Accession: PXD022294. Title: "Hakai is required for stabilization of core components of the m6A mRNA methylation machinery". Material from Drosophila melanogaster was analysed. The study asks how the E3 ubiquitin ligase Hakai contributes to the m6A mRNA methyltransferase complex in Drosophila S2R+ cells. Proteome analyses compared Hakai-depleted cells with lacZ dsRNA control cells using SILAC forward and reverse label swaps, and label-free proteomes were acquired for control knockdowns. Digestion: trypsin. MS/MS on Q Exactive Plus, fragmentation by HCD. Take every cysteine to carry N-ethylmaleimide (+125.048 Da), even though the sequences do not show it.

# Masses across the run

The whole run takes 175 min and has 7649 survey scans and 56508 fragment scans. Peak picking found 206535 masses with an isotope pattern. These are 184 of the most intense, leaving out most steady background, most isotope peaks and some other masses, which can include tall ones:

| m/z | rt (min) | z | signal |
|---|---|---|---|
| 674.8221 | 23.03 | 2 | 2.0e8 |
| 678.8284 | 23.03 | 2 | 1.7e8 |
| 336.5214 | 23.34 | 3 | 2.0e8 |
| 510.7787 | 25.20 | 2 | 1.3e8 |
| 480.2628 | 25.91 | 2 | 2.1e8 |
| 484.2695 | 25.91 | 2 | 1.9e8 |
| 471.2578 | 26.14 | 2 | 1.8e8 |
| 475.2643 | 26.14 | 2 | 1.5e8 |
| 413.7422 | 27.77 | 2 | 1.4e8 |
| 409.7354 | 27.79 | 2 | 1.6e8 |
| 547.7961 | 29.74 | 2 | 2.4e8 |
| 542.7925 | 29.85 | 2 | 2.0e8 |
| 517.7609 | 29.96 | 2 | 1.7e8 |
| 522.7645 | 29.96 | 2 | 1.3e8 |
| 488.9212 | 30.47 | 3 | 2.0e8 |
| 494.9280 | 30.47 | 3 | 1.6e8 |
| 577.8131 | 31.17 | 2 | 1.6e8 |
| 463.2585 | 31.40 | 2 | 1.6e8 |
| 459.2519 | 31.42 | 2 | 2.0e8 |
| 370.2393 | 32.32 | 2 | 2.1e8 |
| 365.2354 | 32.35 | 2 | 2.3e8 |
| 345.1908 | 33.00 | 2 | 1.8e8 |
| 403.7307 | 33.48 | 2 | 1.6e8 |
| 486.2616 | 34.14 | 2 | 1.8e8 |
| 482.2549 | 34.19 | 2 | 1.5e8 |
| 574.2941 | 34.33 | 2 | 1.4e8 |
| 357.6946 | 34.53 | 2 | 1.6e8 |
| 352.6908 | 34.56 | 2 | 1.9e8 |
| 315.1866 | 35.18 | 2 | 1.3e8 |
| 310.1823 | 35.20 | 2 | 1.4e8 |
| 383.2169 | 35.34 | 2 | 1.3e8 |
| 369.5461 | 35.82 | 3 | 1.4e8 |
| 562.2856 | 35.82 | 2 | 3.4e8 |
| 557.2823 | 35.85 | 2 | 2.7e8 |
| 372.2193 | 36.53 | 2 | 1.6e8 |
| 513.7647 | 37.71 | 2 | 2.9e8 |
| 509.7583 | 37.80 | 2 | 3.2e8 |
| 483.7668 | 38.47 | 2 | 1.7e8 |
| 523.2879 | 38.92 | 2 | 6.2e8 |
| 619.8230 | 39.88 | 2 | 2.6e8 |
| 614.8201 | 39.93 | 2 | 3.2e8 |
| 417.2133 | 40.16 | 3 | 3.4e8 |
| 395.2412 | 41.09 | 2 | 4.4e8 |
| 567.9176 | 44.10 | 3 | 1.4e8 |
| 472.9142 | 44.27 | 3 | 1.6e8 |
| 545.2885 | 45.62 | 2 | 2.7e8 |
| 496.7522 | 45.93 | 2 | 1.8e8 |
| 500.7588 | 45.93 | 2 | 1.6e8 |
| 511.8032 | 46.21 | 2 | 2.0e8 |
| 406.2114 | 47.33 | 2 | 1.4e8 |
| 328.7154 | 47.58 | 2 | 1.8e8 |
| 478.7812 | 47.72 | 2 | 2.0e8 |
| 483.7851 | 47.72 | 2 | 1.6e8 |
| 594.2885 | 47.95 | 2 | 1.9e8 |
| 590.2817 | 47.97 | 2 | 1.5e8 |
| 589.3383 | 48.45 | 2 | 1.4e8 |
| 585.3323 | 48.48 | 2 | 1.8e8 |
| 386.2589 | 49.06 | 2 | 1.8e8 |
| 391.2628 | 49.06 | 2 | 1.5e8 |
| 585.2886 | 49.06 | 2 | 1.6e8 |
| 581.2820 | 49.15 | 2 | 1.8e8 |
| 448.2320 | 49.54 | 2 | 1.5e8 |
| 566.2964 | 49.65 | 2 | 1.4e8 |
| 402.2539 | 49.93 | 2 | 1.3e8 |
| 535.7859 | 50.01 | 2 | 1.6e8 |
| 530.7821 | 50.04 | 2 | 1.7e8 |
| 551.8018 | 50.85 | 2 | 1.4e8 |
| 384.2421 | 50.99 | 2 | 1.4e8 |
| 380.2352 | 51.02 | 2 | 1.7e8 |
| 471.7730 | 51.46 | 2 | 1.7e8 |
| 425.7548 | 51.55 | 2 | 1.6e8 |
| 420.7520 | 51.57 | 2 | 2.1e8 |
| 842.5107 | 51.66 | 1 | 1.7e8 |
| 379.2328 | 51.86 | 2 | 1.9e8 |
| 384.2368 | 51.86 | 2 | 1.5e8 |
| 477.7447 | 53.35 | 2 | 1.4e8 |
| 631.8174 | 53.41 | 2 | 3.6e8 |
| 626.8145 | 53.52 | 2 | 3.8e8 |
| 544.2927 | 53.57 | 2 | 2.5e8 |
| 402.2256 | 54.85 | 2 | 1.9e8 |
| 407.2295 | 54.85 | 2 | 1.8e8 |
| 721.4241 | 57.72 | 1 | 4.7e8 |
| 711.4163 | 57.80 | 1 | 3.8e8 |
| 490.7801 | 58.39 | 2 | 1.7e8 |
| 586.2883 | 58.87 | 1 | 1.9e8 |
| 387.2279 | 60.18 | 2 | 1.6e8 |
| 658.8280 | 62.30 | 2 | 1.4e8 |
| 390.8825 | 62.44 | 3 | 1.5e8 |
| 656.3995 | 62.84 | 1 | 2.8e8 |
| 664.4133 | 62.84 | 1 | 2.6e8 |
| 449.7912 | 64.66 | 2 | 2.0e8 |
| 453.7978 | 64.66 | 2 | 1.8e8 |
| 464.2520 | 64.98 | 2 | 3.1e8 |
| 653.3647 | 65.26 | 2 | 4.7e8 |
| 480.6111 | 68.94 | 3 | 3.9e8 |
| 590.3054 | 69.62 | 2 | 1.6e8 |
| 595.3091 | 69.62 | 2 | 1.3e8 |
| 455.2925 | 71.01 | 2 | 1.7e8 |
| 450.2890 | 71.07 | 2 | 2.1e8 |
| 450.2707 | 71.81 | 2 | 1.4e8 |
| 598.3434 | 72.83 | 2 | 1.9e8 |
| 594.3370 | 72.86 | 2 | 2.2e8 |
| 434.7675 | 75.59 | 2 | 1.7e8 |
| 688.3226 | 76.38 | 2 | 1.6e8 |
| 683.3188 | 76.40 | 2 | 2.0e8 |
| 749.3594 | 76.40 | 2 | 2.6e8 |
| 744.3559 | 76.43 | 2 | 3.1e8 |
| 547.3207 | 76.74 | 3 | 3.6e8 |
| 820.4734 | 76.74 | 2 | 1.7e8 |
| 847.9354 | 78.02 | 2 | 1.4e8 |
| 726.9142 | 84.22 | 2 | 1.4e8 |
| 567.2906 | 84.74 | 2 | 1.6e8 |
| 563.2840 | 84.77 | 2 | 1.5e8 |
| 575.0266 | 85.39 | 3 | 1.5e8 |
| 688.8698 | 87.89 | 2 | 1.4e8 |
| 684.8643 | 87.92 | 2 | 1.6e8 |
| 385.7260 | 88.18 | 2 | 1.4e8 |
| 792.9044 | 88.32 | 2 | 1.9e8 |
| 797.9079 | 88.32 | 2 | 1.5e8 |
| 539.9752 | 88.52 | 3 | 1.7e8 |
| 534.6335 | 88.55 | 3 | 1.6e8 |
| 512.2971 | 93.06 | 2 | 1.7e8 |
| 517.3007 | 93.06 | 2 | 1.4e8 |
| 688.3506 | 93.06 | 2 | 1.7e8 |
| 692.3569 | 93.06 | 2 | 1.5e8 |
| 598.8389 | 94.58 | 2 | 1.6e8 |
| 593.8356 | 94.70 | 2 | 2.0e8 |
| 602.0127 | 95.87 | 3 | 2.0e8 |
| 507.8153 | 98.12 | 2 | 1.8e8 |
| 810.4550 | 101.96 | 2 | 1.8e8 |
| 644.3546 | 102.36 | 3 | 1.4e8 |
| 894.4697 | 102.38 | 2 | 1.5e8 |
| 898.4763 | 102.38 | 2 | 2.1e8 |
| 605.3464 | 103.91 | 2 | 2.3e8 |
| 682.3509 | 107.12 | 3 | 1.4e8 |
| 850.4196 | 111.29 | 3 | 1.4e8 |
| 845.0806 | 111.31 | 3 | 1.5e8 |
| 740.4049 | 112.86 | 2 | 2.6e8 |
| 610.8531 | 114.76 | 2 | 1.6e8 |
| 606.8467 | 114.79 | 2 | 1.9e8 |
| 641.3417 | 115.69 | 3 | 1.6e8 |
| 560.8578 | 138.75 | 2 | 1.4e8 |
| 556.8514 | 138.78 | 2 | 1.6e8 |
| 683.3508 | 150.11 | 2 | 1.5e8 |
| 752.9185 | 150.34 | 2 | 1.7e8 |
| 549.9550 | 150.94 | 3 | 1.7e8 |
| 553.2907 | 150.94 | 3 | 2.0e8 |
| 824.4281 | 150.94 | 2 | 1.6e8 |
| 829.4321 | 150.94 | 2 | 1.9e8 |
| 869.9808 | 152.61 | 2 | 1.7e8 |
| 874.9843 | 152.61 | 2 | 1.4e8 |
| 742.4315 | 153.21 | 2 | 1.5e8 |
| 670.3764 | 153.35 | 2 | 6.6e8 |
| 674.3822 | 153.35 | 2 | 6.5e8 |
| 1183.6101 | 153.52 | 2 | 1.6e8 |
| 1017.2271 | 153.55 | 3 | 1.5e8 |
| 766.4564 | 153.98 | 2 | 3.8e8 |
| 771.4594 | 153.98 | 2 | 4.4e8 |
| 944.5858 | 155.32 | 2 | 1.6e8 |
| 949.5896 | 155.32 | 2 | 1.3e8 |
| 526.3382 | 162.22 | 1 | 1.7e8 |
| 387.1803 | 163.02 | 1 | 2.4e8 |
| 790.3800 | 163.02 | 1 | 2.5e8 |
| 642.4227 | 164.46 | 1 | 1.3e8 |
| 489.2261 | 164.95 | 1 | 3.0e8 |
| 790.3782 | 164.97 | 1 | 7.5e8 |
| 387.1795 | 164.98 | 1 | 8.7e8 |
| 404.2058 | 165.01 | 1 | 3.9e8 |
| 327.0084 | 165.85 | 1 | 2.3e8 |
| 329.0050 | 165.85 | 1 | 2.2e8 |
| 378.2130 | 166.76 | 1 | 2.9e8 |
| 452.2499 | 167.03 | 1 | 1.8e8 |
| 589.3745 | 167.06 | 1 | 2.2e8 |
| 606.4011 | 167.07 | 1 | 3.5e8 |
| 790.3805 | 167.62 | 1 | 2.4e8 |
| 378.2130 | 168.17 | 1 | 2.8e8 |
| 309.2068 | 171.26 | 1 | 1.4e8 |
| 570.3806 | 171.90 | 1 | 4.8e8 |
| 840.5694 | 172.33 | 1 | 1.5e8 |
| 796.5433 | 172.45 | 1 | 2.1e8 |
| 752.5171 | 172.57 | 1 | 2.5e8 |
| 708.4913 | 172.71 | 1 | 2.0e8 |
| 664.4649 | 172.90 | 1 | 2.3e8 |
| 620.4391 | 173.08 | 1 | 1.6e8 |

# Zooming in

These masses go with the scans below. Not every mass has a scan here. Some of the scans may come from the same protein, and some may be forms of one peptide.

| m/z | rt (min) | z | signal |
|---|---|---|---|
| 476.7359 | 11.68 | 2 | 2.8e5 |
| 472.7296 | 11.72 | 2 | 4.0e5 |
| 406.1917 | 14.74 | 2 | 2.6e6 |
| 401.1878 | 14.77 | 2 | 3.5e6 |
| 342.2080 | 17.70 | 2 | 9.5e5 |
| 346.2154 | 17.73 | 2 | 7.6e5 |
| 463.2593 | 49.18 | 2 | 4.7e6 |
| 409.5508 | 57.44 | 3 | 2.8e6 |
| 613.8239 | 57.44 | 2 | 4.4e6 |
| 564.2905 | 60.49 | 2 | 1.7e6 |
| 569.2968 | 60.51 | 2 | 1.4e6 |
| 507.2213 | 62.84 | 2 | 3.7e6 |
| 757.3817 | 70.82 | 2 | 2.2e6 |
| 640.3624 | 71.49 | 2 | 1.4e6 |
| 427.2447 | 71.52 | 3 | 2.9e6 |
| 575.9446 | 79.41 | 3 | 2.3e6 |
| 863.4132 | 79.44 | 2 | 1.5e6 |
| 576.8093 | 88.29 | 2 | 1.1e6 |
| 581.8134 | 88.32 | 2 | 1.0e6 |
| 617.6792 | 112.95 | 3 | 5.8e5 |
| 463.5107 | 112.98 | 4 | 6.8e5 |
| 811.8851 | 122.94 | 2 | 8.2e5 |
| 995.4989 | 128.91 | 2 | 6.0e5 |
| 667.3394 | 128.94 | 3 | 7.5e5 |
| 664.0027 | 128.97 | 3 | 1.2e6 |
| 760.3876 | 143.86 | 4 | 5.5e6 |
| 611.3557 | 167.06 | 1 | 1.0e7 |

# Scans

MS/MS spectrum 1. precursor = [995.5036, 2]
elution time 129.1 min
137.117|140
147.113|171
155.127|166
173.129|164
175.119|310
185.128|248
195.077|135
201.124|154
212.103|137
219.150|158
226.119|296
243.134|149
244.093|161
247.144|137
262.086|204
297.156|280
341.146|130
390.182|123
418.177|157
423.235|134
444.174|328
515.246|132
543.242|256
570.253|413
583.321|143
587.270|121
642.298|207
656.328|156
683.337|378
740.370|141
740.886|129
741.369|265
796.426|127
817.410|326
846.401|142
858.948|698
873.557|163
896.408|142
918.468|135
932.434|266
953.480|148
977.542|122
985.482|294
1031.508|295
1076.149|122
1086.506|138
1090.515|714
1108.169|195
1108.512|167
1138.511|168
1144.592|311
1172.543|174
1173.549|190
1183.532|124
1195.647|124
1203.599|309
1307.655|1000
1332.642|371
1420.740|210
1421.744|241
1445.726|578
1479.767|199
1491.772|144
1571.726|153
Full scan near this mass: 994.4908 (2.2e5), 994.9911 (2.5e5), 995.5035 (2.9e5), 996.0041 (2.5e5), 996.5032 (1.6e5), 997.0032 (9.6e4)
Shortlist:
1. ASDPQAIYLVDHAWTFR - probable
Protein: LD38689p (TTLL12, Q7JVG6)
Interpreted peaks: 1307.655 -> y10, 858.948 -> y14²⁺, 570.253 -> b6, 683.337 -> b7, 817.410 -> y6, 1144.592 -> y9, 175.119 -> y1, 1031.508 -> y8, 297.156 -> PQA internal, 932.434 -> y7, 1421.744 -> y11 M+1, 1420.740 -> y11, 1491.772 -> y12, 846.401 -> b8, 423.235 -> y3, 341.146 -> DPQ internal

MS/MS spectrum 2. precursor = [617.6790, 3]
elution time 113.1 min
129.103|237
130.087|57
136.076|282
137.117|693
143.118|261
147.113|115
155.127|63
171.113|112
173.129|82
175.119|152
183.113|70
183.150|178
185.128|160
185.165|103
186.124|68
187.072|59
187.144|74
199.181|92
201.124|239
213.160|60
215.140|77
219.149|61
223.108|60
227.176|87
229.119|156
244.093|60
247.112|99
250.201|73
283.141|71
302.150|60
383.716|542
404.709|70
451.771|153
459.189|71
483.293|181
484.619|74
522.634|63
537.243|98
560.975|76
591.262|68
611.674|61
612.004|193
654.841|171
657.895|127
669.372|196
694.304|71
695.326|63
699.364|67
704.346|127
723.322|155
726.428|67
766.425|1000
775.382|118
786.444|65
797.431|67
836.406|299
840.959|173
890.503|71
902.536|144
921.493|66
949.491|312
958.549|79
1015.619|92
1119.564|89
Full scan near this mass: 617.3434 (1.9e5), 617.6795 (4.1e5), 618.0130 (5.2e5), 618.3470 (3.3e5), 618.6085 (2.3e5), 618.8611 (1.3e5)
Shortlist:
1. GLDNHWIIK(+8)PWNLAR(+10) - secure
Protein: LD38689p (TTLL12, Q7JVG6)
Interpreted peaks: 766.425 -> y6, 383.716 -> y6²⁺, 949.491 -> b8, 836.406 -> b7, 143.118 -> a2, 201.124 -> LD-CO internal, 669.372 -> y5, 612.004 -> precursor-NH3³⁺, 483.293 -> y4, 840.959 -> y13²⁺, 185.128 -> y1, 229.119 -> LD internal, 723.322 -> b6, 451.771 -> y7²⁺, 902.536 -> y7, 657.895 -> y10²⁺, 171.113 -> b2, 537.243 -> b5, 199.181 -> II-CO internal, 1015.619 -> y8, 227.176 -> II internal, 560.975 -> y13³⁺, 250.201 -> IK(+8) internal, 726.428 -> y11²⁺, 921.493 -> a8, 695.326 -> a6, 522.634 -> y12³⁺, 611.674 -> precursor-H2O³⁺

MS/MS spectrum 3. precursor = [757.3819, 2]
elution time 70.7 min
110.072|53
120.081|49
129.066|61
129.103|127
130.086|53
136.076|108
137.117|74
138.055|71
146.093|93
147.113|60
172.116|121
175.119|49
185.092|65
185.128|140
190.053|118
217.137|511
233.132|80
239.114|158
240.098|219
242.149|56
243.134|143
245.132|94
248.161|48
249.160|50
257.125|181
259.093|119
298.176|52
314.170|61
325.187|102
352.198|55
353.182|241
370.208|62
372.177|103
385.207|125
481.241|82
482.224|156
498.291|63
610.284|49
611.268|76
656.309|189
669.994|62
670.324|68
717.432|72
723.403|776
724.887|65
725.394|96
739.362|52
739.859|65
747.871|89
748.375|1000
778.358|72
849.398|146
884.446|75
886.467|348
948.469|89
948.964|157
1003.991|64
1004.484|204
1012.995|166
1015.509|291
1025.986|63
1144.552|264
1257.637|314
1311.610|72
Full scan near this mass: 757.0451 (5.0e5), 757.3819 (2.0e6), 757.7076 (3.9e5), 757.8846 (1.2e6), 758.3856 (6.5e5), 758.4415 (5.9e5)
Shortlist:
1. QQLEEYPQLAER(+10) - secure
Protein: LD38689p (TTLL12, Q7JVG6)
Interpreted peaks: 748.375 -> precursor-H2O²⁺, 723.403 -> y6, 886.467 -> y7, 1257.637 -> y10, 1015.509 -> y8, 1144.552 -> y9, 353.182 -> b3-NH3, 240.098 -> b2-NH3, 257.125 -> b2, 239.114 -> b2-H2O, 482.224 -> b4-NH3, 243.134 -> LE internal, 185.128 -> y1, 385.207 -> y3, 259.093 -> EE internal, 136.076 -> immonium Y, 372.177 -> LEE internal, 481.241 -> b4-H2O, 611.268 -> b5-NH3, 498.291 -> y4, 370.208 -> b3, 314.170 -> y2, 242.149 -> QL internal, 352.198 -> b3-H2O, 610.284 -> b5-H2O

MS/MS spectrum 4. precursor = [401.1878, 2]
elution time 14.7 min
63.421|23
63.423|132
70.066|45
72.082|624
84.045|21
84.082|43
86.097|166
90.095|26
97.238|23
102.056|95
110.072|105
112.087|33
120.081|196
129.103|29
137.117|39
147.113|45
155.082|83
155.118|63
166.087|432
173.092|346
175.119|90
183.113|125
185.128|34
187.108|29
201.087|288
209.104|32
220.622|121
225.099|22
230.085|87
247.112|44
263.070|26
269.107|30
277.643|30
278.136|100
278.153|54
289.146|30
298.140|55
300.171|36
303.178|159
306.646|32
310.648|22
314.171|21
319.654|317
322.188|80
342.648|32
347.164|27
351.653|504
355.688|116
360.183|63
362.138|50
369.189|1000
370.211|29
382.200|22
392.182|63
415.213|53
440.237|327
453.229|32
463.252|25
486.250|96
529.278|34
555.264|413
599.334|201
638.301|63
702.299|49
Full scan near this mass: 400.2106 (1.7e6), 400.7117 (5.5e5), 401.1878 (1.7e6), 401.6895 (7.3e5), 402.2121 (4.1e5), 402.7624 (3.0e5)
Shortlist:
1. TMEHAGR - favoured
Protein: U5 small nuclear ribonucleoprotein 200 kDa helicase (Brr2, Q9VUV9), if the peptide is right
Interpreted peaks: 440.237 -> y4, 303.178 -> y3, 220.622 -> y4²⁺, 110.072 -> immonium H, 102.056 -> immonium E, 175.119 -> y1, 392.182 -> precursor-H2O²⁺, 362.138 -> b3, 112.087 -> immonium R-NH3, 84.045 -> immonium E-H2O
Probably co-isolated: AELAHMK (2+, m/z 400.21): 147.113 -> y1, 201.087 -> b2, 278.153 -> y2, 314.171 -> b3, 415.213 -> y3, 486.250 -> y4, 599.334 -> y5

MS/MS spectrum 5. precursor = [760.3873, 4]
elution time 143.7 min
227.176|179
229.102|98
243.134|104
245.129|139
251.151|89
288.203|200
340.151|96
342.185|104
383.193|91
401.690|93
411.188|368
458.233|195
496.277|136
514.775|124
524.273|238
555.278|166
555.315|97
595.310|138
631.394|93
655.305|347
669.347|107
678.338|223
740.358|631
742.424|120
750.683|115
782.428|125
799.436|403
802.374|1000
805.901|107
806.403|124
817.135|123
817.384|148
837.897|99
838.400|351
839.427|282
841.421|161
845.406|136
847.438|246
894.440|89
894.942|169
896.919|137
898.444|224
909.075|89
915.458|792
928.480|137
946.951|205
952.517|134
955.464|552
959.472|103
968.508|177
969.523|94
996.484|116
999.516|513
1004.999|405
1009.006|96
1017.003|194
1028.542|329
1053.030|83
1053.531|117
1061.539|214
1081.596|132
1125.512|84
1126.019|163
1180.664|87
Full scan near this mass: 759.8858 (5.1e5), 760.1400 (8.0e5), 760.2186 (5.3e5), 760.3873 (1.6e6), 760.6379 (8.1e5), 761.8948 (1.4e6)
Shortlist:
1. HLTSSEFILVNNADEADVLWLTHHFK isolated at M+2 - secure
Protein: LD38689p (TTLL12, Q7JVG6)
Interpreted peaks: 802.374 -> b7, 915.458 -> b8, 955.464 -> y16²⁺, 1004.999 -> y17²⁺, 655.305 -> b6, 1028.542 -> b9, 898.444 -> y15²⁺, 1061.539 -> y18²⁺, 946.951 -> y16-NH3²⁺, 458.233 -> b8²⁺, 227.176 -> IL internal, 968.508 -> y7, 841.421 -> y14²⁺, 1081.596 -> y8, 782.428 -> y6, 514.775 -> b9²⁺, 806.403 -> y13²⁺ M+1, 1053.531 -> y18-NH3²⁺ M+1, 996.484 -> y17-NH3²⁺, 805.901 -> y13²⁺, 669.347 -> y5, 401.690 -> b7²⁺, 251.151 -> b2, 1180.664 -> y9, 1053.030 -> y18-NH3²⁺

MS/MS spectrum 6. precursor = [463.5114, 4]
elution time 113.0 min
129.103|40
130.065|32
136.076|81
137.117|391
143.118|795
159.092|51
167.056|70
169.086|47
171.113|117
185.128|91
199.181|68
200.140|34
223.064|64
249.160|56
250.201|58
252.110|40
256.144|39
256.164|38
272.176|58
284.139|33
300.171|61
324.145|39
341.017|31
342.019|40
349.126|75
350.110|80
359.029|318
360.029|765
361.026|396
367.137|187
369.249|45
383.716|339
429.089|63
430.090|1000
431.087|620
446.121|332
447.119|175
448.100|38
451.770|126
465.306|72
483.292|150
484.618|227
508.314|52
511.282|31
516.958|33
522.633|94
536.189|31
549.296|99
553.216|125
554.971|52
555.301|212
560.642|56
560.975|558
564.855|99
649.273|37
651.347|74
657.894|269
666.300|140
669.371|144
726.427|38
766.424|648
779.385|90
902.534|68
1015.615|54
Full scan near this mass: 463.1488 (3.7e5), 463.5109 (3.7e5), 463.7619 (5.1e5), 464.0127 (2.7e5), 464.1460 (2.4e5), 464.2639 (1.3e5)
The same neutral mass as scan 2, in a different charge state and at about the same time. Shared peaks include scan 2's y6²⁺, y7, y7²⁺, y8, y10²⁺, y11²⁺, y12³⁺ and y13³⁺.
Shortlist:
1. GLDNHWIIK(+8)PWNLAR(+10) - secure
Protein: LD38689p (TTLL12, Q7JVG6)
Interpreted peaks: 143.118 -> a2, 766.424 -> y6, 560.975 -> y13³⁺, 383.716 -> y6²⁺, 657.894 -> y10²⁺, 484.618 -> y11³⁺, 367.137 -> DNH internal, 483.292 -> y4, 669.371 -> y5, 451.770 -> y7²⁺, 553.216 -> DNHW internal, 171.113 -> b2, 564.855 -> y9²⁺, 522.633 -> y12³⁺, 185.128 -> y1, 902.534 -> y7, 1015.615 -> y8, 508.314 -> y8²⁺, 159.092 -> immonium W, 369.249 -> y3, 726.427 -> y11²⁺, 256.164 -> y2

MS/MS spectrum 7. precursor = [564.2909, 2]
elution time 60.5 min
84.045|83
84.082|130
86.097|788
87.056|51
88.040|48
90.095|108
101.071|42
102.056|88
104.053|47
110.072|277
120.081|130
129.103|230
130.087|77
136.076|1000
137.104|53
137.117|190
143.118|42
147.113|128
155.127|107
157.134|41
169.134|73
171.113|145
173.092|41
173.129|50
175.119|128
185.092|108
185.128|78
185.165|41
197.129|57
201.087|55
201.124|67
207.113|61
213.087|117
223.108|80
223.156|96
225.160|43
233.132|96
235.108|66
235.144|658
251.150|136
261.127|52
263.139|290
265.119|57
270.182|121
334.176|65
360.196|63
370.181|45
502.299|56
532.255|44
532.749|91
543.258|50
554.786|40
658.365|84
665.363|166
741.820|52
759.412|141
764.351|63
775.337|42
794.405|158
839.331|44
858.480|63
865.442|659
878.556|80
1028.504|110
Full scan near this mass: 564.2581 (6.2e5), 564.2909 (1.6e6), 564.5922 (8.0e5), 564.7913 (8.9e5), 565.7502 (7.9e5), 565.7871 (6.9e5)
Shortlist:
1. VYAEYEVVR - secure
Protein: LD38689p (TTLL12, Q7JVG6)
Interpreted peaks: 136.076 -> immonium Y, 865.442 -> y7, 235.144 -> a2, 263.139 -> b2, 665.363 -> y5, 794.405 -> y6, 175.119 -> y1, 1028.504 -> y8, 102.056 -> immonium E, 84.045 -> immonium E-H2O, 334.176 -> b3, 502.299 -> y4

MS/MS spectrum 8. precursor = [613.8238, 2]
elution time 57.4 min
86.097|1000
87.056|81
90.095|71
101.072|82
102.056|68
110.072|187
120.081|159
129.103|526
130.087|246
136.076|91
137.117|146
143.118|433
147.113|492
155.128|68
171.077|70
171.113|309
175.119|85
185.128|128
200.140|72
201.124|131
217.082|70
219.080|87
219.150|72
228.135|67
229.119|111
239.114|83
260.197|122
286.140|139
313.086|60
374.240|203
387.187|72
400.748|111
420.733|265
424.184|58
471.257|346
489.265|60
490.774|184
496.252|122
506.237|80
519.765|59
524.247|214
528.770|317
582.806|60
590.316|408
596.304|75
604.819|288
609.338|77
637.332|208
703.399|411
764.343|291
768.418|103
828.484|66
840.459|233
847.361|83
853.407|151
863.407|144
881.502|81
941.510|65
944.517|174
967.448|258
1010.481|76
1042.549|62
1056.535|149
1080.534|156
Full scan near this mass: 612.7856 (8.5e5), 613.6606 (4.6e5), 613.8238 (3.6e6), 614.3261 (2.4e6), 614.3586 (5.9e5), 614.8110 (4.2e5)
Shortlist:
1. GLDTHITDNIK - secure
Protein: LD38689p (TTLL12, Q7JVG6)
Interpreted peaks: 86.097 -> immonium L/I, 129.103 -> y1-H2O, 147.113 -> y1, 143.118 -> a2, 703.399 -> y6, 590.316 -> y5, 471.257 -> y8²⁺, 528.770 -> y9²⁺, 171.113 -> b2, 604.819 -> precursor-H2O²⁺, 420.733 -> y7²⁺, 967.448 -> b9, 130.087 -> y1-NH3, 840.459 -> y7, 524.247 -> b5, 637.332 -> b6, 374.240 -> y3, 110.072 -> immonium H, 1080.534 -> b10, 853.407 -> b8, 1056.535 -> y9, 286.140 -> b3, 201.124 -> LD-CO internal, 260.197 -> y2, 496.252 -> a5, 229.119 -> LD internal, 239.114 -> TH internal, 87.056 -> immonium N, 506.237 -> b5-H2O, 609.338 -> a6, 200.140 -> NI-CO internal, 387.187 -> b4, 217.082 -> DT internal, 228.135 -> NI internal, 941.510 -> y8, 489.265 -> y4, 519.765 -> y9-H2O²⁺
Probably co-isolated: KTDKEIIFVAEQDSSK (3+, m/z 613.32): 764.343 -> y7, 828.484 -> b7, 863.407 -> y8, 1010.481 -> y9

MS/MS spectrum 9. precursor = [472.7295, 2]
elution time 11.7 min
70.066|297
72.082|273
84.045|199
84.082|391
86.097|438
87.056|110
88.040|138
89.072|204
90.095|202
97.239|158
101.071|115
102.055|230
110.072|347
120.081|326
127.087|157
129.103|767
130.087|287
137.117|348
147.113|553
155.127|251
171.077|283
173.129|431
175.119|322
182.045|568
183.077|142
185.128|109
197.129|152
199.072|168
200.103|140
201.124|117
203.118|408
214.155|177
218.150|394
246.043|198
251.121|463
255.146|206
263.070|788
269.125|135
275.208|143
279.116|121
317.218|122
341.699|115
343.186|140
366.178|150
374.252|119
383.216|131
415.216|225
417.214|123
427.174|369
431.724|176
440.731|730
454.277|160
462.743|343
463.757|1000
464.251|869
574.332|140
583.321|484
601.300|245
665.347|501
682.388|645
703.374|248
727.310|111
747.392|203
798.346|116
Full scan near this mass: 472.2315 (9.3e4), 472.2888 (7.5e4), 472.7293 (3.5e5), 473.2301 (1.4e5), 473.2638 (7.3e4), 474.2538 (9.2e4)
Shortlist:
1. DM(ox)VEHVAK - secure
Protein: LD38689p (TTLL12, Q7JVG6)
Interpreted peaks: 263.070 -> b2, 129.103 -> y1-H2O, 440.731 -> precursor-CH4SO²⁺, 682.388 -> y6, 147.113 -> y1, 583.321 -> y5, 218.150 -> y2, 84.082 -> immonium K-NH3, 110.072 -> immonium H, 130.087 -> y1-NH3, 72.082 -> immonium V, 102.055 -> immonium E, 415.216 -> y7²⁺, 84.045 -> immonium E-H2O, 199.072 -> b2-CH4SO, 454.277 -> y4, 366.178 -> VEH internal, 88.040 -> a1, 383.216 -> y7-CH4SO²⁺, 317.218 -> y3, 201.124 -> y2-NH3, 798.346 -> b7, 341.699 -> y6²⁺, 727.310 -> b6

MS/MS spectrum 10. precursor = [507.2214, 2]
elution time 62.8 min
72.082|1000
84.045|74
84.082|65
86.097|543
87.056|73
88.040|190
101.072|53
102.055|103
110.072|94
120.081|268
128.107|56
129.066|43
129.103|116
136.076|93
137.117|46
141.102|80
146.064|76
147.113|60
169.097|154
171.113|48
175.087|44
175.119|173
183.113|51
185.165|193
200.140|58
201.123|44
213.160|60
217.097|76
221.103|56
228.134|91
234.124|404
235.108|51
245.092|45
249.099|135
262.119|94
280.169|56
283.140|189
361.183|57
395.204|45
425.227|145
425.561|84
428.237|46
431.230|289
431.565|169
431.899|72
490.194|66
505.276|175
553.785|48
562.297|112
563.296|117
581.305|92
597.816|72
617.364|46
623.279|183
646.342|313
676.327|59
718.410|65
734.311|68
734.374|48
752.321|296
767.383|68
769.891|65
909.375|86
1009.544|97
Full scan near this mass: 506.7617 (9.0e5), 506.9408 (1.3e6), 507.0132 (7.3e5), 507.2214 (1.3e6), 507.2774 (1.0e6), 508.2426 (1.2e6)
Shortlist:
1. NFEDFADR - uncertain
Protein: LD38689p (TTLL12, Q7JVG6), if the peptide is right
Interpreted peaks: 234.124 -> a2, 752.321 -> y6, 120.081 -> immonium F, 88.040 -> immonium D, 623.279 -> y5, 175.119 -> y1, 102.055 -> immonium E, 262.119 -> b2, 84.045 -> immonium E-H2O, 87.056 -> a1, 734.311 -> y6-H2O, 361.183 -> y3, 245.092 -> b2-NH3
Probably co-isolated: AGVPANPGHTIESLR (3+, m/z 506.94): 129.066 -> b2, 228.134 -> b3, 617.364 -> y5, 718.410 -> y6, 1009.544 -> y9

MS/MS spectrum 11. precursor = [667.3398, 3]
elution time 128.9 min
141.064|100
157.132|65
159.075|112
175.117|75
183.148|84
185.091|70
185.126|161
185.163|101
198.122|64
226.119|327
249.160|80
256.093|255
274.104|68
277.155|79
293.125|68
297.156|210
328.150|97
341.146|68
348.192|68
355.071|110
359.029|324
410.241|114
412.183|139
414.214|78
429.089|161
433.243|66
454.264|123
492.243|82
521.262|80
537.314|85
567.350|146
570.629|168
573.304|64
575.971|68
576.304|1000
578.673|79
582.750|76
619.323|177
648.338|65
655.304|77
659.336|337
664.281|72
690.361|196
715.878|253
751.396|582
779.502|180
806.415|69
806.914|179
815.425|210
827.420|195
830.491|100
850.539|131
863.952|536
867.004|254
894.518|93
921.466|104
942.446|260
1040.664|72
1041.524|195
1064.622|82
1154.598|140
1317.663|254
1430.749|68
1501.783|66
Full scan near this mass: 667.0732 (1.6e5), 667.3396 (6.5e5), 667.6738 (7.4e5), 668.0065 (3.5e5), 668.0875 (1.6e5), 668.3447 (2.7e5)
Against scan 1, this peptide measures about 10.00 Da heavier. Moved by the same mass: that scan's y1 to 185.126, y3 to 433.243, y6 to 827.420, y7 to 942.446, y8 to 1041.524.
Shortlist:
1. ASDPQAIYLVDHAWTFR(+10) - secure
Protein: LD38689p (TTLL12, Q7JVG6)
Interpreted peaks: 576.304 -> y14³⁺, 751.396 -> y12²⁺, 863.952 -> y14²⁺, 659.336 -> y10²⁺, 226.119 -> PQ internal, 942.446 -> y7, 256.093 -> b3-H2O, 1317.663 -> y10, 715.878 -> y11²⁺, 815.425 -> y13²⁺, 297.156 -> PQA internal, 690.361 -> y5, 1041.524 -> y8, 827.420 -> y6, 806.914 -> y13-NH3²⁺, 619.323 -> y4, 185.126 -> y1, 1154.598 -> y9, 412.183 -> DPQA internal, 410.241 -> PQAI internal, 159.075 -> b2, 921.466 -> y15²⁺, 141.064 -> b2-H2O, 249.160 -> IY-CO internal, 521.262 -> y8²⁺, 277.155 -> IY internal, 414.214 -> y6²⁺, 806.415 -> y13-H2O²⁺, 274.104 -> b3, 1430.749 -> y11, 348.192 -> AIY internal, 341.146 -> DPQ internal, 433.243 -> y3, 1501.783 -> y12, 198.122 -> PQ-CO internal, 573.304 -> PQAIY internal

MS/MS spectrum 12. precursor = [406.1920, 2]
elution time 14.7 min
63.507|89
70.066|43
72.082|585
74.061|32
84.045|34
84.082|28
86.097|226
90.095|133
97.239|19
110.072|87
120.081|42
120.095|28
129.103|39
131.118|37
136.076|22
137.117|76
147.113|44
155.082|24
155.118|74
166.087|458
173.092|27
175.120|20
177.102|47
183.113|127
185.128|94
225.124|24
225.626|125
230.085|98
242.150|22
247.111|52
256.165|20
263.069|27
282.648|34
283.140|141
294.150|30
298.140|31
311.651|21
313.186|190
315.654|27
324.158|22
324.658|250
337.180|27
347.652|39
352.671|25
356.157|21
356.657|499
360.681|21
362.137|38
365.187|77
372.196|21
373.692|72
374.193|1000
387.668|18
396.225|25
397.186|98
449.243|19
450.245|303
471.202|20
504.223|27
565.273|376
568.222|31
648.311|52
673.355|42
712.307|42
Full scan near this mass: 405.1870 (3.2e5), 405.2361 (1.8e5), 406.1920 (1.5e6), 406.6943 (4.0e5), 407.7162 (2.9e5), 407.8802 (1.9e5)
Shortlist:
1. TMEHAGR(+10) - probable
Protein: U5 small nuclear ribonucleoprotein 200 kDa helicase (Brr2, Q9VUV9)
Interpreted peaks: 450.245 -> y4, 313.186 -> y3, 225.626 -> y4²⁺, 397.186 -> precursor-H2O²⁺, 185.128 -> y1, 110.072 -> immonium H, 362.137 -> b3, 84.045 -> immonium E-H2O, 74.061 -> a1, 225.124 -> y2-NH3, 242.150 -> y2

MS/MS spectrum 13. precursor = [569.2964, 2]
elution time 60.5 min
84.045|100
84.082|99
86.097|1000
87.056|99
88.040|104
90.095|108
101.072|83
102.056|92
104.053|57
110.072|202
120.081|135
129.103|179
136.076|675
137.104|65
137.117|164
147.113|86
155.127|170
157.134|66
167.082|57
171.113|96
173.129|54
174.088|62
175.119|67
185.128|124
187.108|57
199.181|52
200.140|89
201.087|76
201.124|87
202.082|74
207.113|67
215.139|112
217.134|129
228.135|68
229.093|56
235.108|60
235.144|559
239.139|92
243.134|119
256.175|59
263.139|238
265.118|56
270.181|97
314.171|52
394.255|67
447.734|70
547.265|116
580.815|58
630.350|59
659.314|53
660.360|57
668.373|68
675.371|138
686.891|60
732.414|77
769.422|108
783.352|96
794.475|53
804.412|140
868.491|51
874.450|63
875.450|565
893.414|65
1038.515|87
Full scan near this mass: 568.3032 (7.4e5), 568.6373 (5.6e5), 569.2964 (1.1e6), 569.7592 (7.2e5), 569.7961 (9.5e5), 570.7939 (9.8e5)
Compared with scan 7, the neutral mass is about 10.01 Da heavier. Recurring here: scan 7's b2. Moved by the same mass: that scan's y1 to 185.128, y5 to 675.371, y6 to 804.412, y7 to 875.450, y8 to 1038.515.
Shortlist:
1. VYAEYEVVR(+10) - secure
Protein: LD38689p (TTLL12, Q7JVG6)
Interpreted peaks: 136.076 -> immonium Y, 875.450 -> y7, 235.144 -> a2, 263.139 -> b2, 804.412 -> y6, 675.371 -> y5, 185.128 -> y1, 84.045 -> immonium E-H2O, 102.056 -> immonium E, 1038.515 -> y8

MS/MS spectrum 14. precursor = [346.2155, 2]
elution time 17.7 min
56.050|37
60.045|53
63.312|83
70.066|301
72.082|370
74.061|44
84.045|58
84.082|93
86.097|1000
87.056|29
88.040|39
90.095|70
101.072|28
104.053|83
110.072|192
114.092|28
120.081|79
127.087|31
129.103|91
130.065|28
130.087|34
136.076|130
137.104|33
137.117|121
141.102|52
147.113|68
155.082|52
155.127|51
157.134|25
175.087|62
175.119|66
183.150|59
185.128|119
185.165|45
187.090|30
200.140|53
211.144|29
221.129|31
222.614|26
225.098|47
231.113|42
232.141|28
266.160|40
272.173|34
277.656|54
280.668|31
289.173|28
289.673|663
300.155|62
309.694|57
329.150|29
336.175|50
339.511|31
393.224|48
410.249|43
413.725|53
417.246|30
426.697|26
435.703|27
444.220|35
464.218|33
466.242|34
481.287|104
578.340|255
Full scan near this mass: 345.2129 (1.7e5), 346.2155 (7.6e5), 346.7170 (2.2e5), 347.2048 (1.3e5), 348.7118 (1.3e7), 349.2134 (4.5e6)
Shortlist:
1. LPATGPK(+8) - probable
Protein: LD38689p (TTLL12, Q7JVG6)
Interpreted peaks: 86.097 -> immonium L/I, 289.673 -> y6²⁺, 70.066 -> immonium P, 578.340 -> y6, 137.117 -> y1-H2O, 481.287 -> y5, 183.150 -> a2, 155.082 -> GP internal, 155.127 -> y1, 393.224 -> y4-NH3, 74.061 -> immonium T, 410.249 -> y4, 280.668 -> y6-H2O²⁺, 127.087 -> GP-CO internal, 211.144 -> b2, 232.141 -> y5-H2O²⁺

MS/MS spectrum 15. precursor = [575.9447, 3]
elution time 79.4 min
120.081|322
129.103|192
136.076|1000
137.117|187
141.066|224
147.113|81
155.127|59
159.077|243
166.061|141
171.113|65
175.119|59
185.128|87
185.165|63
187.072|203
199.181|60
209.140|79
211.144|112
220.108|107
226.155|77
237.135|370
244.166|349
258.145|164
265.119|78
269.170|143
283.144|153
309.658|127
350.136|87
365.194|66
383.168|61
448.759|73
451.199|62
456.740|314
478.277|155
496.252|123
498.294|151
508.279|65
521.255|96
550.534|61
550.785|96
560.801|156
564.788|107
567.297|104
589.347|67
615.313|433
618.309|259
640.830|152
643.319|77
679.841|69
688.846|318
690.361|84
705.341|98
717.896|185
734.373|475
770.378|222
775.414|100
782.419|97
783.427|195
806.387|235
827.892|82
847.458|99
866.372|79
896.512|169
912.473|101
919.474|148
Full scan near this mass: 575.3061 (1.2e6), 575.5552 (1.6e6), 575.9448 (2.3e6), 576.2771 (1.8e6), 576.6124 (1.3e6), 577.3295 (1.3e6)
Shortlist:
1. ADYFTSGHIPETYPK - secure
Protein: LD38689p (TTLL12, Q7JVG6)
Interpreted peaks: 136.076 -> immonium Y, 734.373 -> y6, 615.313 -> y11²⁺, 244.166 -> y2, 120.081 -> immonium F, 688.846 -> y12²⁺, 159.077 -> a2, 770.378 -> y13²⁺, 187.072 -> b2, 129.103 -> y1-H2O, 211.144 -> IP internal, 564.788 -> y10²⁺, 847.458 -> y7, 350.136 -> b3, 827.892 -> y14²⁺, 147.113 -> y1, 265.119 -> TY internal, 226.155 -> y2-H2O, 679.841 -> y12-H2O²⁺, 508.279 -> y4, 383.168 -> TSGH internal

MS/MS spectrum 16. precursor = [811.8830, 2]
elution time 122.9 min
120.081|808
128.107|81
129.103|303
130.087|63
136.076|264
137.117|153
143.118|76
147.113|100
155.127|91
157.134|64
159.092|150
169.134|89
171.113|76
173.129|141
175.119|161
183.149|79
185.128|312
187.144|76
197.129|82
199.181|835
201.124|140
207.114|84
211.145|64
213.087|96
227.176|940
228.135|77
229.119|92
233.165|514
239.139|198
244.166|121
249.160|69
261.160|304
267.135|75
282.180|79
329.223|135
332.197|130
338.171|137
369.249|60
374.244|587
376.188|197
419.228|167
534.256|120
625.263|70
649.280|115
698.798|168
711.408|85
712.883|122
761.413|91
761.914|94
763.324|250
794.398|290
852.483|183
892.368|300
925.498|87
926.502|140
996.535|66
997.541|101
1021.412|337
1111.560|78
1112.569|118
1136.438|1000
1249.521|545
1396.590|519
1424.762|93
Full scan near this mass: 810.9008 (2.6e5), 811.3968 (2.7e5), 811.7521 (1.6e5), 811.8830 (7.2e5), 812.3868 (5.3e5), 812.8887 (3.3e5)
Shortlist:
1. LLFLDEENDDSFR(+10) - secure
Protein: LD38689p (TTLL12, Q7JVG6)
Interpreted peaks: 1136.438 -> y9, 227.176 -> b2, 199.181 -> a2, 120.081 -> immonium F, 374.244 -> b3, 1249.521 -> y10, 1396.590 -> y11, 233.165 -> LF-CO internal, 1021.412 -> y8, 185.128 -> y1, 261.160 -> LF internal, 892.368 -> y7, 763.324 -> y6, 376.188 -> FLD internal, 698.798 -> y11²⁺, 419.228 -> y3, 201.124 -> LD-CO internal, 332.197 -> y2, 534.256 -> y4, 649.280 -> y5, 229.119 -> LD internal, 625.263 -> y10²⁺

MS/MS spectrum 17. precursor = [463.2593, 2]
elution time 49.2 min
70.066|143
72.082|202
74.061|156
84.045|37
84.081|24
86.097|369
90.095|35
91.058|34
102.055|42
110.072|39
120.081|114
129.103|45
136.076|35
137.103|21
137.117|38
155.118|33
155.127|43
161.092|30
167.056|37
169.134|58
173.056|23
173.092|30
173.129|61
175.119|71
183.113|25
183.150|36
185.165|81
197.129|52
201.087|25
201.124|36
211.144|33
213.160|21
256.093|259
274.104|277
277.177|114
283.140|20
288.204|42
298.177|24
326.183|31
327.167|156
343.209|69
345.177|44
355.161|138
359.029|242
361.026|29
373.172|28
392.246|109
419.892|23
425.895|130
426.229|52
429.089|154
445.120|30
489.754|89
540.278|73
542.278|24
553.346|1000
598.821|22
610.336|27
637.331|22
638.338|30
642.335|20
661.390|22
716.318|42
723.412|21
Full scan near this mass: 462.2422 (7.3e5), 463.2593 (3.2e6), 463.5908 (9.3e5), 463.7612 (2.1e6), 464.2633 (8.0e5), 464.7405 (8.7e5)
Shortlist:
1. GDTVPLPAR - probable
Protein: LD38689p (TTLL12, Q7JVG6)
Interpreted peaks: 553.346 -> y5, 86.097 -> immonium L/I, 274.104 -> b3, 256.093 -> b3-H2O, 72.082 -> immonium V, 74.061 -> immonium T, 70.066 -> immonium P, 355.161 -> b4-H2O, 277.177 -> y5²⁺, 175.119 -> y1, 343.209 -> y3, 173.129 -> TV-CO internal, 169.134 -> VP-CO internal, 197.129 -> VP internal, 345.177 -> a4, 201.124 -> TV internal, 183.150 -> PL-CO internal, 211.144 -> PL internal, 326.183 -> y3-NH3, 373.172 -> b4, 183.113 -> TV-H2O internal, 298.177 -> TVP internal, 173.056 -> b2

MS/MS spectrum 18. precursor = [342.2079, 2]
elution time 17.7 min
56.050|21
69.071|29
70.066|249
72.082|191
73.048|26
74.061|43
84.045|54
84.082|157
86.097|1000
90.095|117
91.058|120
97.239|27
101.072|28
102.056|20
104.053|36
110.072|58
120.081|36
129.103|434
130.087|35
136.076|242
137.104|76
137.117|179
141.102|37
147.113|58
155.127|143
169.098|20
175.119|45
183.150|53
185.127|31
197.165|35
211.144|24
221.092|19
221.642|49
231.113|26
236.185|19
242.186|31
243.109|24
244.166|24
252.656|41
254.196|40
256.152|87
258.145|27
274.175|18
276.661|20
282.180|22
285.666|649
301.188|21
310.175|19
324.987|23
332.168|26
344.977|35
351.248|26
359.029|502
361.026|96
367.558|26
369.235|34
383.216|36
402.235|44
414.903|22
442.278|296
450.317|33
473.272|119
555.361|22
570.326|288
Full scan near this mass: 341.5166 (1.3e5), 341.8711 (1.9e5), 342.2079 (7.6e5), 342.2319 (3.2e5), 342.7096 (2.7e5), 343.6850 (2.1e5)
Against scan 14, the neutral mass is about 8.02 Da lighter. Shared peaks include scan 14's b2. Moved by the same mass, divided by the ion's charge: that scan's y1 to 147.113, y4 to 402.235, y5 to 473.272, y6 to 570.326, y6²⁺ to 285.666.
Shortlist:
1. LPATGPK - secure
Protein: LD38689p (TTLL12, Q7JVG6)
Interpreted peaks: 86.097 -> immonium L/I, 285.666 -> y6²⁺, 129.103 -> y1-H2O, 570.326 -> y6, 70.066 -> immonium P, 84.082 -> immonium K-NH3, 473.272 -> y5, 147.113 -> y1, 183.150 -> a2, 402.235 -> y4, 74.061 -> immonium T, 141.102 -> PA-CO internal, 130.087 -> y1-NH3, 211.144 -> b2, 244.166 -> y2, 282.180 -> b3, 301.188 -> y3, 276.661 -> y6-H2O²⁺, 169.098 -> PA internal

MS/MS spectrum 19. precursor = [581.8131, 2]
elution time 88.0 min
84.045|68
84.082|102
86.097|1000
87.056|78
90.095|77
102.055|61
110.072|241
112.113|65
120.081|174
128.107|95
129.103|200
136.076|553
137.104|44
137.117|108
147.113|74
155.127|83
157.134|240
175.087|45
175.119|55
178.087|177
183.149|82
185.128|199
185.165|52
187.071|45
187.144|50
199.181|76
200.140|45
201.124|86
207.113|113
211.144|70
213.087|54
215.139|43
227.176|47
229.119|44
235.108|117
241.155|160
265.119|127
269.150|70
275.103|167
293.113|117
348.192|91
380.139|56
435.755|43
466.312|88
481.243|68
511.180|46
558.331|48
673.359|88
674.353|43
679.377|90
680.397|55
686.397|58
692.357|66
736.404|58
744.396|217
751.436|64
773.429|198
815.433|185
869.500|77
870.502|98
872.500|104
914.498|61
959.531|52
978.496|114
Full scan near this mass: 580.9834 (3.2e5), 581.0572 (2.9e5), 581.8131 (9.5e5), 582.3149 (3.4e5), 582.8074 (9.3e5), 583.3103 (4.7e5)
Shortlist:
1. ALYAADIM(ox)LR(+10) - secure
Protein: LD38689p (TTLL12, Q7JVG6)
Interpreted peaks: 86.097 -> immonium L/I, 136.076 -> immonium Y, 157.134 -> a2, 744.396 -> y6, 185.128 -> b2, 815.433 -> y7, 978.496 -> b9, 348.192 -> b3, 673.359 -> y5, 481.243 -> y8-NH3²⁺, 751.436 -> y7-CH4SO, 914.498 -> y8-CH4SO, 680.397 -> y6-CH4SO, 558.331 -> y4

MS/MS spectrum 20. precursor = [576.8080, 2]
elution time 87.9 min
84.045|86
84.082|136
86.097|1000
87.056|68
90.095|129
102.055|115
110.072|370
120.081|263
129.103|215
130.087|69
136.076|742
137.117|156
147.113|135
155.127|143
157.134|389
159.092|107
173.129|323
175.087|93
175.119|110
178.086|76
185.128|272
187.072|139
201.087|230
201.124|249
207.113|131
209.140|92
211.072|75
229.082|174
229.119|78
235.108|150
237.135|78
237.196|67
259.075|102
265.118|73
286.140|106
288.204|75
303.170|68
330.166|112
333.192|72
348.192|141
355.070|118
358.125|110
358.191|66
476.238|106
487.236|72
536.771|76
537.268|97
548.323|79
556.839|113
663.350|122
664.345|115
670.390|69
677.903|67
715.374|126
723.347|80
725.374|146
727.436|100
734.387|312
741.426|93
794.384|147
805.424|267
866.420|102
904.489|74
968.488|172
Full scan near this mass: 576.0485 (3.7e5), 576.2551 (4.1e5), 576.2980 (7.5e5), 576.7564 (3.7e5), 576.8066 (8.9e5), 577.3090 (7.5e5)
Compared with scan 19, this peptide measures about 10.01 Da lighter. The peaks in common include scan 19's b2 and b3. Shifted by that mass: scan 19's y4 to 548.323, y5 to 663.350, y6 to 734.387, y7 to 805.424.
Shortlist:
1. ALYAADIM(ox)LR - secure
Protein: LD38689p (TTLL12, Q7JVG6)
Interpreted peaks: 86.097 -> immonium L/I, 136.076 -> immonium Y, 157.134 -> a2, 734.387 -> y6, 185.128 -> b2, 805.424 -> y7, 968.488 -> y8, 348.192 -> b3, 663.350 -> y5, 175.119 -> y1, 476.238 -> y8-NH3²⁺, 741.426 -> y7-CH4SO, 548.323 -> y4, 288.204 -> y2, 904.489 -> y8-CH4SO, 670.390 -> y6-CH4SO

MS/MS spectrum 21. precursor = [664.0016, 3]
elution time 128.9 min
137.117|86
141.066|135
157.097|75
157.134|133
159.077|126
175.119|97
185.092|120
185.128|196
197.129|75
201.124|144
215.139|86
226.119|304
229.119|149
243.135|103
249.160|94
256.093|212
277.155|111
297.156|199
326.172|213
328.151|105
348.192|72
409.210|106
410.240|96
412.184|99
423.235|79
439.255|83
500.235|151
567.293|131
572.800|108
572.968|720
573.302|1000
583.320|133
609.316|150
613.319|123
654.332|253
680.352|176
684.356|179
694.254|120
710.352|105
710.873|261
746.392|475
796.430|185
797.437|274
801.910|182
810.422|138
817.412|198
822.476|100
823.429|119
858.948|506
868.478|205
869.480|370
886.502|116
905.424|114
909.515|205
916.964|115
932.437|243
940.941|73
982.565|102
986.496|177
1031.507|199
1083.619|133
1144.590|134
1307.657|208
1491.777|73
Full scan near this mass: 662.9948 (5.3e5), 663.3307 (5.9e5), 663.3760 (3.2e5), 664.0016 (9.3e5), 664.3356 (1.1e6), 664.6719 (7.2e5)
The same neutral mass as scan 1, in a different charge state and at about the same time. Shared peaks include scan 1's y3, y6, y7, y8, y9, y10, y12 and y14²⁺.
Shortlist:
1. ASDPQAIYLVDHAWTFR - secure
Protein: LD38689p (TTLL12, Q7JVG6)
Interpreted peaks: 573.302 -> PQAIY internal, 572.968 -> y14³⁺, 858.948 -> y14²⁺, 746.392 -> y12²⁺, 710.873 -> y11²⁺, 654.332 -> y10²⁺, 932.437 -> y7, 256.093 -> b3-H2O, 1307.657 -> y10, 297.156 -> PQA internal, 1031.507 -> y8, 817.412 -> y6, 801.910 -> y13-NH3²⁺, 680.352 -> y5, 609.316 -> y4, 810.422 -> y13²⁺, 141.066 -> b2-H2O, 1144.590 -> y9, 159.077 -> b2, 572.800 -> y9²⁺, 409.210 -> y6²⁺, 412.184 -> DPQA internal, 175.119 -> y1, 410.240 -> PQAI internal, 423.235 -> y3, 1491.777 -> y12, 348.192 -> AIY internal

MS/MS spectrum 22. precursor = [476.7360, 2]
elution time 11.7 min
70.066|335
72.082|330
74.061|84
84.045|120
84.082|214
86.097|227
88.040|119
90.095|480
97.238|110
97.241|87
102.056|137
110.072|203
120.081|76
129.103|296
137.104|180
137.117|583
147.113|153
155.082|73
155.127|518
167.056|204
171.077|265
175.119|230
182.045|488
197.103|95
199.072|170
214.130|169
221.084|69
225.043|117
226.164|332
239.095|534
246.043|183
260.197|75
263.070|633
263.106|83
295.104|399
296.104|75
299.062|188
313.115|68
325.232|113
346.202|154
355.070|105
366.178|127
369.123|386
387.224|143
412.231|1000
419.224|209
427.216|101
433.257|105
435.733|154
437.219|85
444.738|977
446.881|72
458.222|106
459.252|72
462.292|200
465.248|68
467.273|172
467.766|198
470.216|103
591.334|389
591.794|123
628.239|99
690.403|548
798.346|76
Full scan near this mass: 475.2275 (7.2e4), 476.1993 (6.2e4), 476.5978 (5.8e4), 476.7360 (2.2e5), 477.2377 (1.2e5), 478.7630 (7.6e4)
Relative to scan 9, this peptide measures about 8.01 Da heavier. Shared peaks include that scan's b2 and b7. Shifted by that mass: that scan's y1 to 155.127, y2 to 226.164, y3 to 325.232, y4 to 462.292, y5 to 591.334.
Shortlist:
1. DM(ox)VEHVAK(+8) - secure
Protein: LD38689p (TTLL12, Q7JVG6)
Interpreted peaks: 444.738 -> precursor-CH4SO²⁺, 263.070 -> b2, 137.117 -> y1-H2O, 690.403 -> y6, 155.127 -> y1, 591.334 -> y5, 226.164 -> y2, 72.082 -> immonium V, 419.224 -> y7²⁺, 110.072 -> immonium H, 462.292 -> y4, 199.072 -> b2-CH4SO, 387.224 -> y7-CH4SO²⁺, 102.056 -> immonium E, 366.178 -> VEH internal, 84.045 -> immonium E-H2O, 88.040 -> a1, 325.232 -> y3, 628.239 -> b5, 798.346 -> b7, 465.248 -> VEHV internal

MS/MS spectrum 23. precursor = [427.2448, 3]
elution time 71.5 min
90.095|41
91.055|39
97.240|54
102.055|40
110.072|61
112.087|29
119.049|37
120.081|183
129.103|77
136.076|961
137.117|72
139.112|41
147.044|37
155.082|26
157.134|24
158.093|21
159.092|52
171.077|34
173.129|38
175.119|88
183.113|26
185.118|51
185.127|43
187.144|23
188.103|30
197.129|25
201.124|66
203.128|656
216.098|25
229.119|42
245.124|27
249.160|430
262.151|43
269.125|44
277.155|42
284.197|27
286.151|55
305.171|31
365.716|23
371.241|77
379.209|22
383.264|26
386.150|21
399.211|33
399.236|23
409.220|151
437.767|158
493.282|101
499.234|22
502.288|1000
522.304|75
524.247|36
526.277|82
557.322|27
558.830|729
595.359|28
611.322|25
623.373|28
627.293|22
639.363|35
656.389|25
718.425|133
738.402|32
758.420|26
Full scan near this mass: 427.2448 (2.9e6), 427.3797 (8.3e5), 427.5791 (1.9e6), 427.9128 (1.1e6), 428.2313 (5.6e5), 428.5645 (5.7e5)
Shortlist:
1. YIERPVLFSR - secure
Protein: LD38689p (TTLL12, Q7JVG6)
Interpreted peaks: 502.288 -> y8²⁺, 136.076 -> immonium Y, 558.830 -> y9²⁺, 249.160 -> a2, 120.081 -> immonium F, 437.767 -> y7²⁺, 409.220 -> y3, 718.425 -> y6, 493.282 -> y8-H2O²⁺, 175.119 -> y1, 522.304 -> y4, 286.151 -> ER internal, 262.151 -> y2, 277.155 -> b2, 102.055 -> immonium E, 112.087 -> immonium R-NH3, 245.124 -> y2-NH3, 758.420 -> b6, 197.129 -> PV internal, 399.236 -> IER internal, 158.093 -> y1-NH3
Probably co-isolated: HTM(ox)LQVWPVR (3+, m/z 428.23): 371.241 -> y3, 386.150 -> b3, 499.234 -> b4, 557.322 -> y4, 627.293 -> b5, 656.389 -> y5

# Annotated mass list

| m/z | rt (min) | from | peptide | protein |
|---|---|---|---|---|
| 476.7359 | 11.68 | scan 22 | DM(ox)VEHVAK(+8) | TTLL12 |
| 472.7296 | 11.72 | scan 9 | DM(ox)VEHVAK | TTLL12 |
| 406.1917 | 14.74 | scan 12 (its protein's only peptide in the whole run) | TMEHAGR(+10) | Brr2 (rests on one peptide) |
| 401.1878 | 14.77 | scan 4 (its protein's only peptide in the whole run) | TMEHAGR (uncertain) | Brr2, if the peptide is right (rests on one peptide) |
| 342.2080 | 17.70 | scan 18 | LPATGPK | TTLL12 |
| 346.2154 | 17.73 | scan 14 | LPATGPK(+8) | TTLL12 |
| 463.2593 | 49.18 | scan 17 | GDTVPLPAR | TTLL12 |
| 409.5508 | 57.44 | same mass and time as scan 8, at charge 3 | GLDTHITDNIK | TTLL12 |
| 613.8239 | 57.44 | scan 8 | GLDTHITDNIK | TTLL12 |
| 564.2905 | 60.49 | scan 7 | VYAEYEVVR | TTLL12 |
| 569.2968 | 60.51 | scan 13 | VYAEYEVVR(+10) | TTLL12 |
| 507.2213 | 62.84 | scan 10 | NFEDFADR (uncertain) | TTLL12, if the peptide is right |
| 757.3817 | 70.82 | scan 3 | QQLEEYPQLAER(+10) | TTLL12 |
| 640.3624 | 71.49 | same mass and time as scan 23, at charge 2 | YIERPVLFSR | TTLL12 |
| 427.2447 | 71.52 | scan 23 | YIERPVLFSR | TTLL12 |
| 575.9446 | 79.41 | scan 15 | ADYFTSGHIPETYPK | TTLL12 |
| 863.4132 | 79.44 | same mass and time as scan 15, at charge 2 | ADYFTSGHIPETYPK | TTLL12 |
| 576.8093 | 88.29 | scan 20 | ALYAADIM(ox)LR | TTLL12 |
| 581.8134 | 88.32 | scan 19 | ALYAADIM(ox)LR(+10) | TTLL12 |
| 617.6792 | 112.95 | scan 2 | GLDNHWIIK(+8)PWNLAR(+10) | TTLL12 |
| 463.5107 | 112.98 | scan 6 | GLDNHWIIK(+8)PWNLAR(+10) | TTLL12 |
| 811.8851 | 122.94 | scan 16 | LLFLDEENDDSFR(+10) | TTLL12 |
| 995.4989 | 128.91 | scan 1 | ASDPQAIYLVDHAWTFR | TTLL12 |
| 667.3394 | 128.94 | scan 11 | ASDPQAIYLVDHAWTFR(+10) | TTLL12 |
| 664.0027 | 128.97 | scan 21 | ASDPQAIYLVDHAWTFR | TTLL12 |
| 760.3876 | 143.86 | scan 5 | HLTSSEFILVNNADEADVLWLTHHFK isolated at M+2 | TTLL12 |
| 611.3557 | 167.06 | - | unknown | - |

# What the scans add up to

- Scans 1, 2, 3, 5, 6, 7, 8, 9, 11, 13, 14, 15, 16, 17, 18, 19, 20, 21, 22 and 23: 13 peptides of LD38689p (TTLL12, Q7JVG6). These scans cover residues 84-100, 106-117, 212-219, 248-271, 279-287, 289-314, 391-416, 421-427, 432-441, 560-569 and 608-620 of its 626 residues. Scan 10 may belong here too.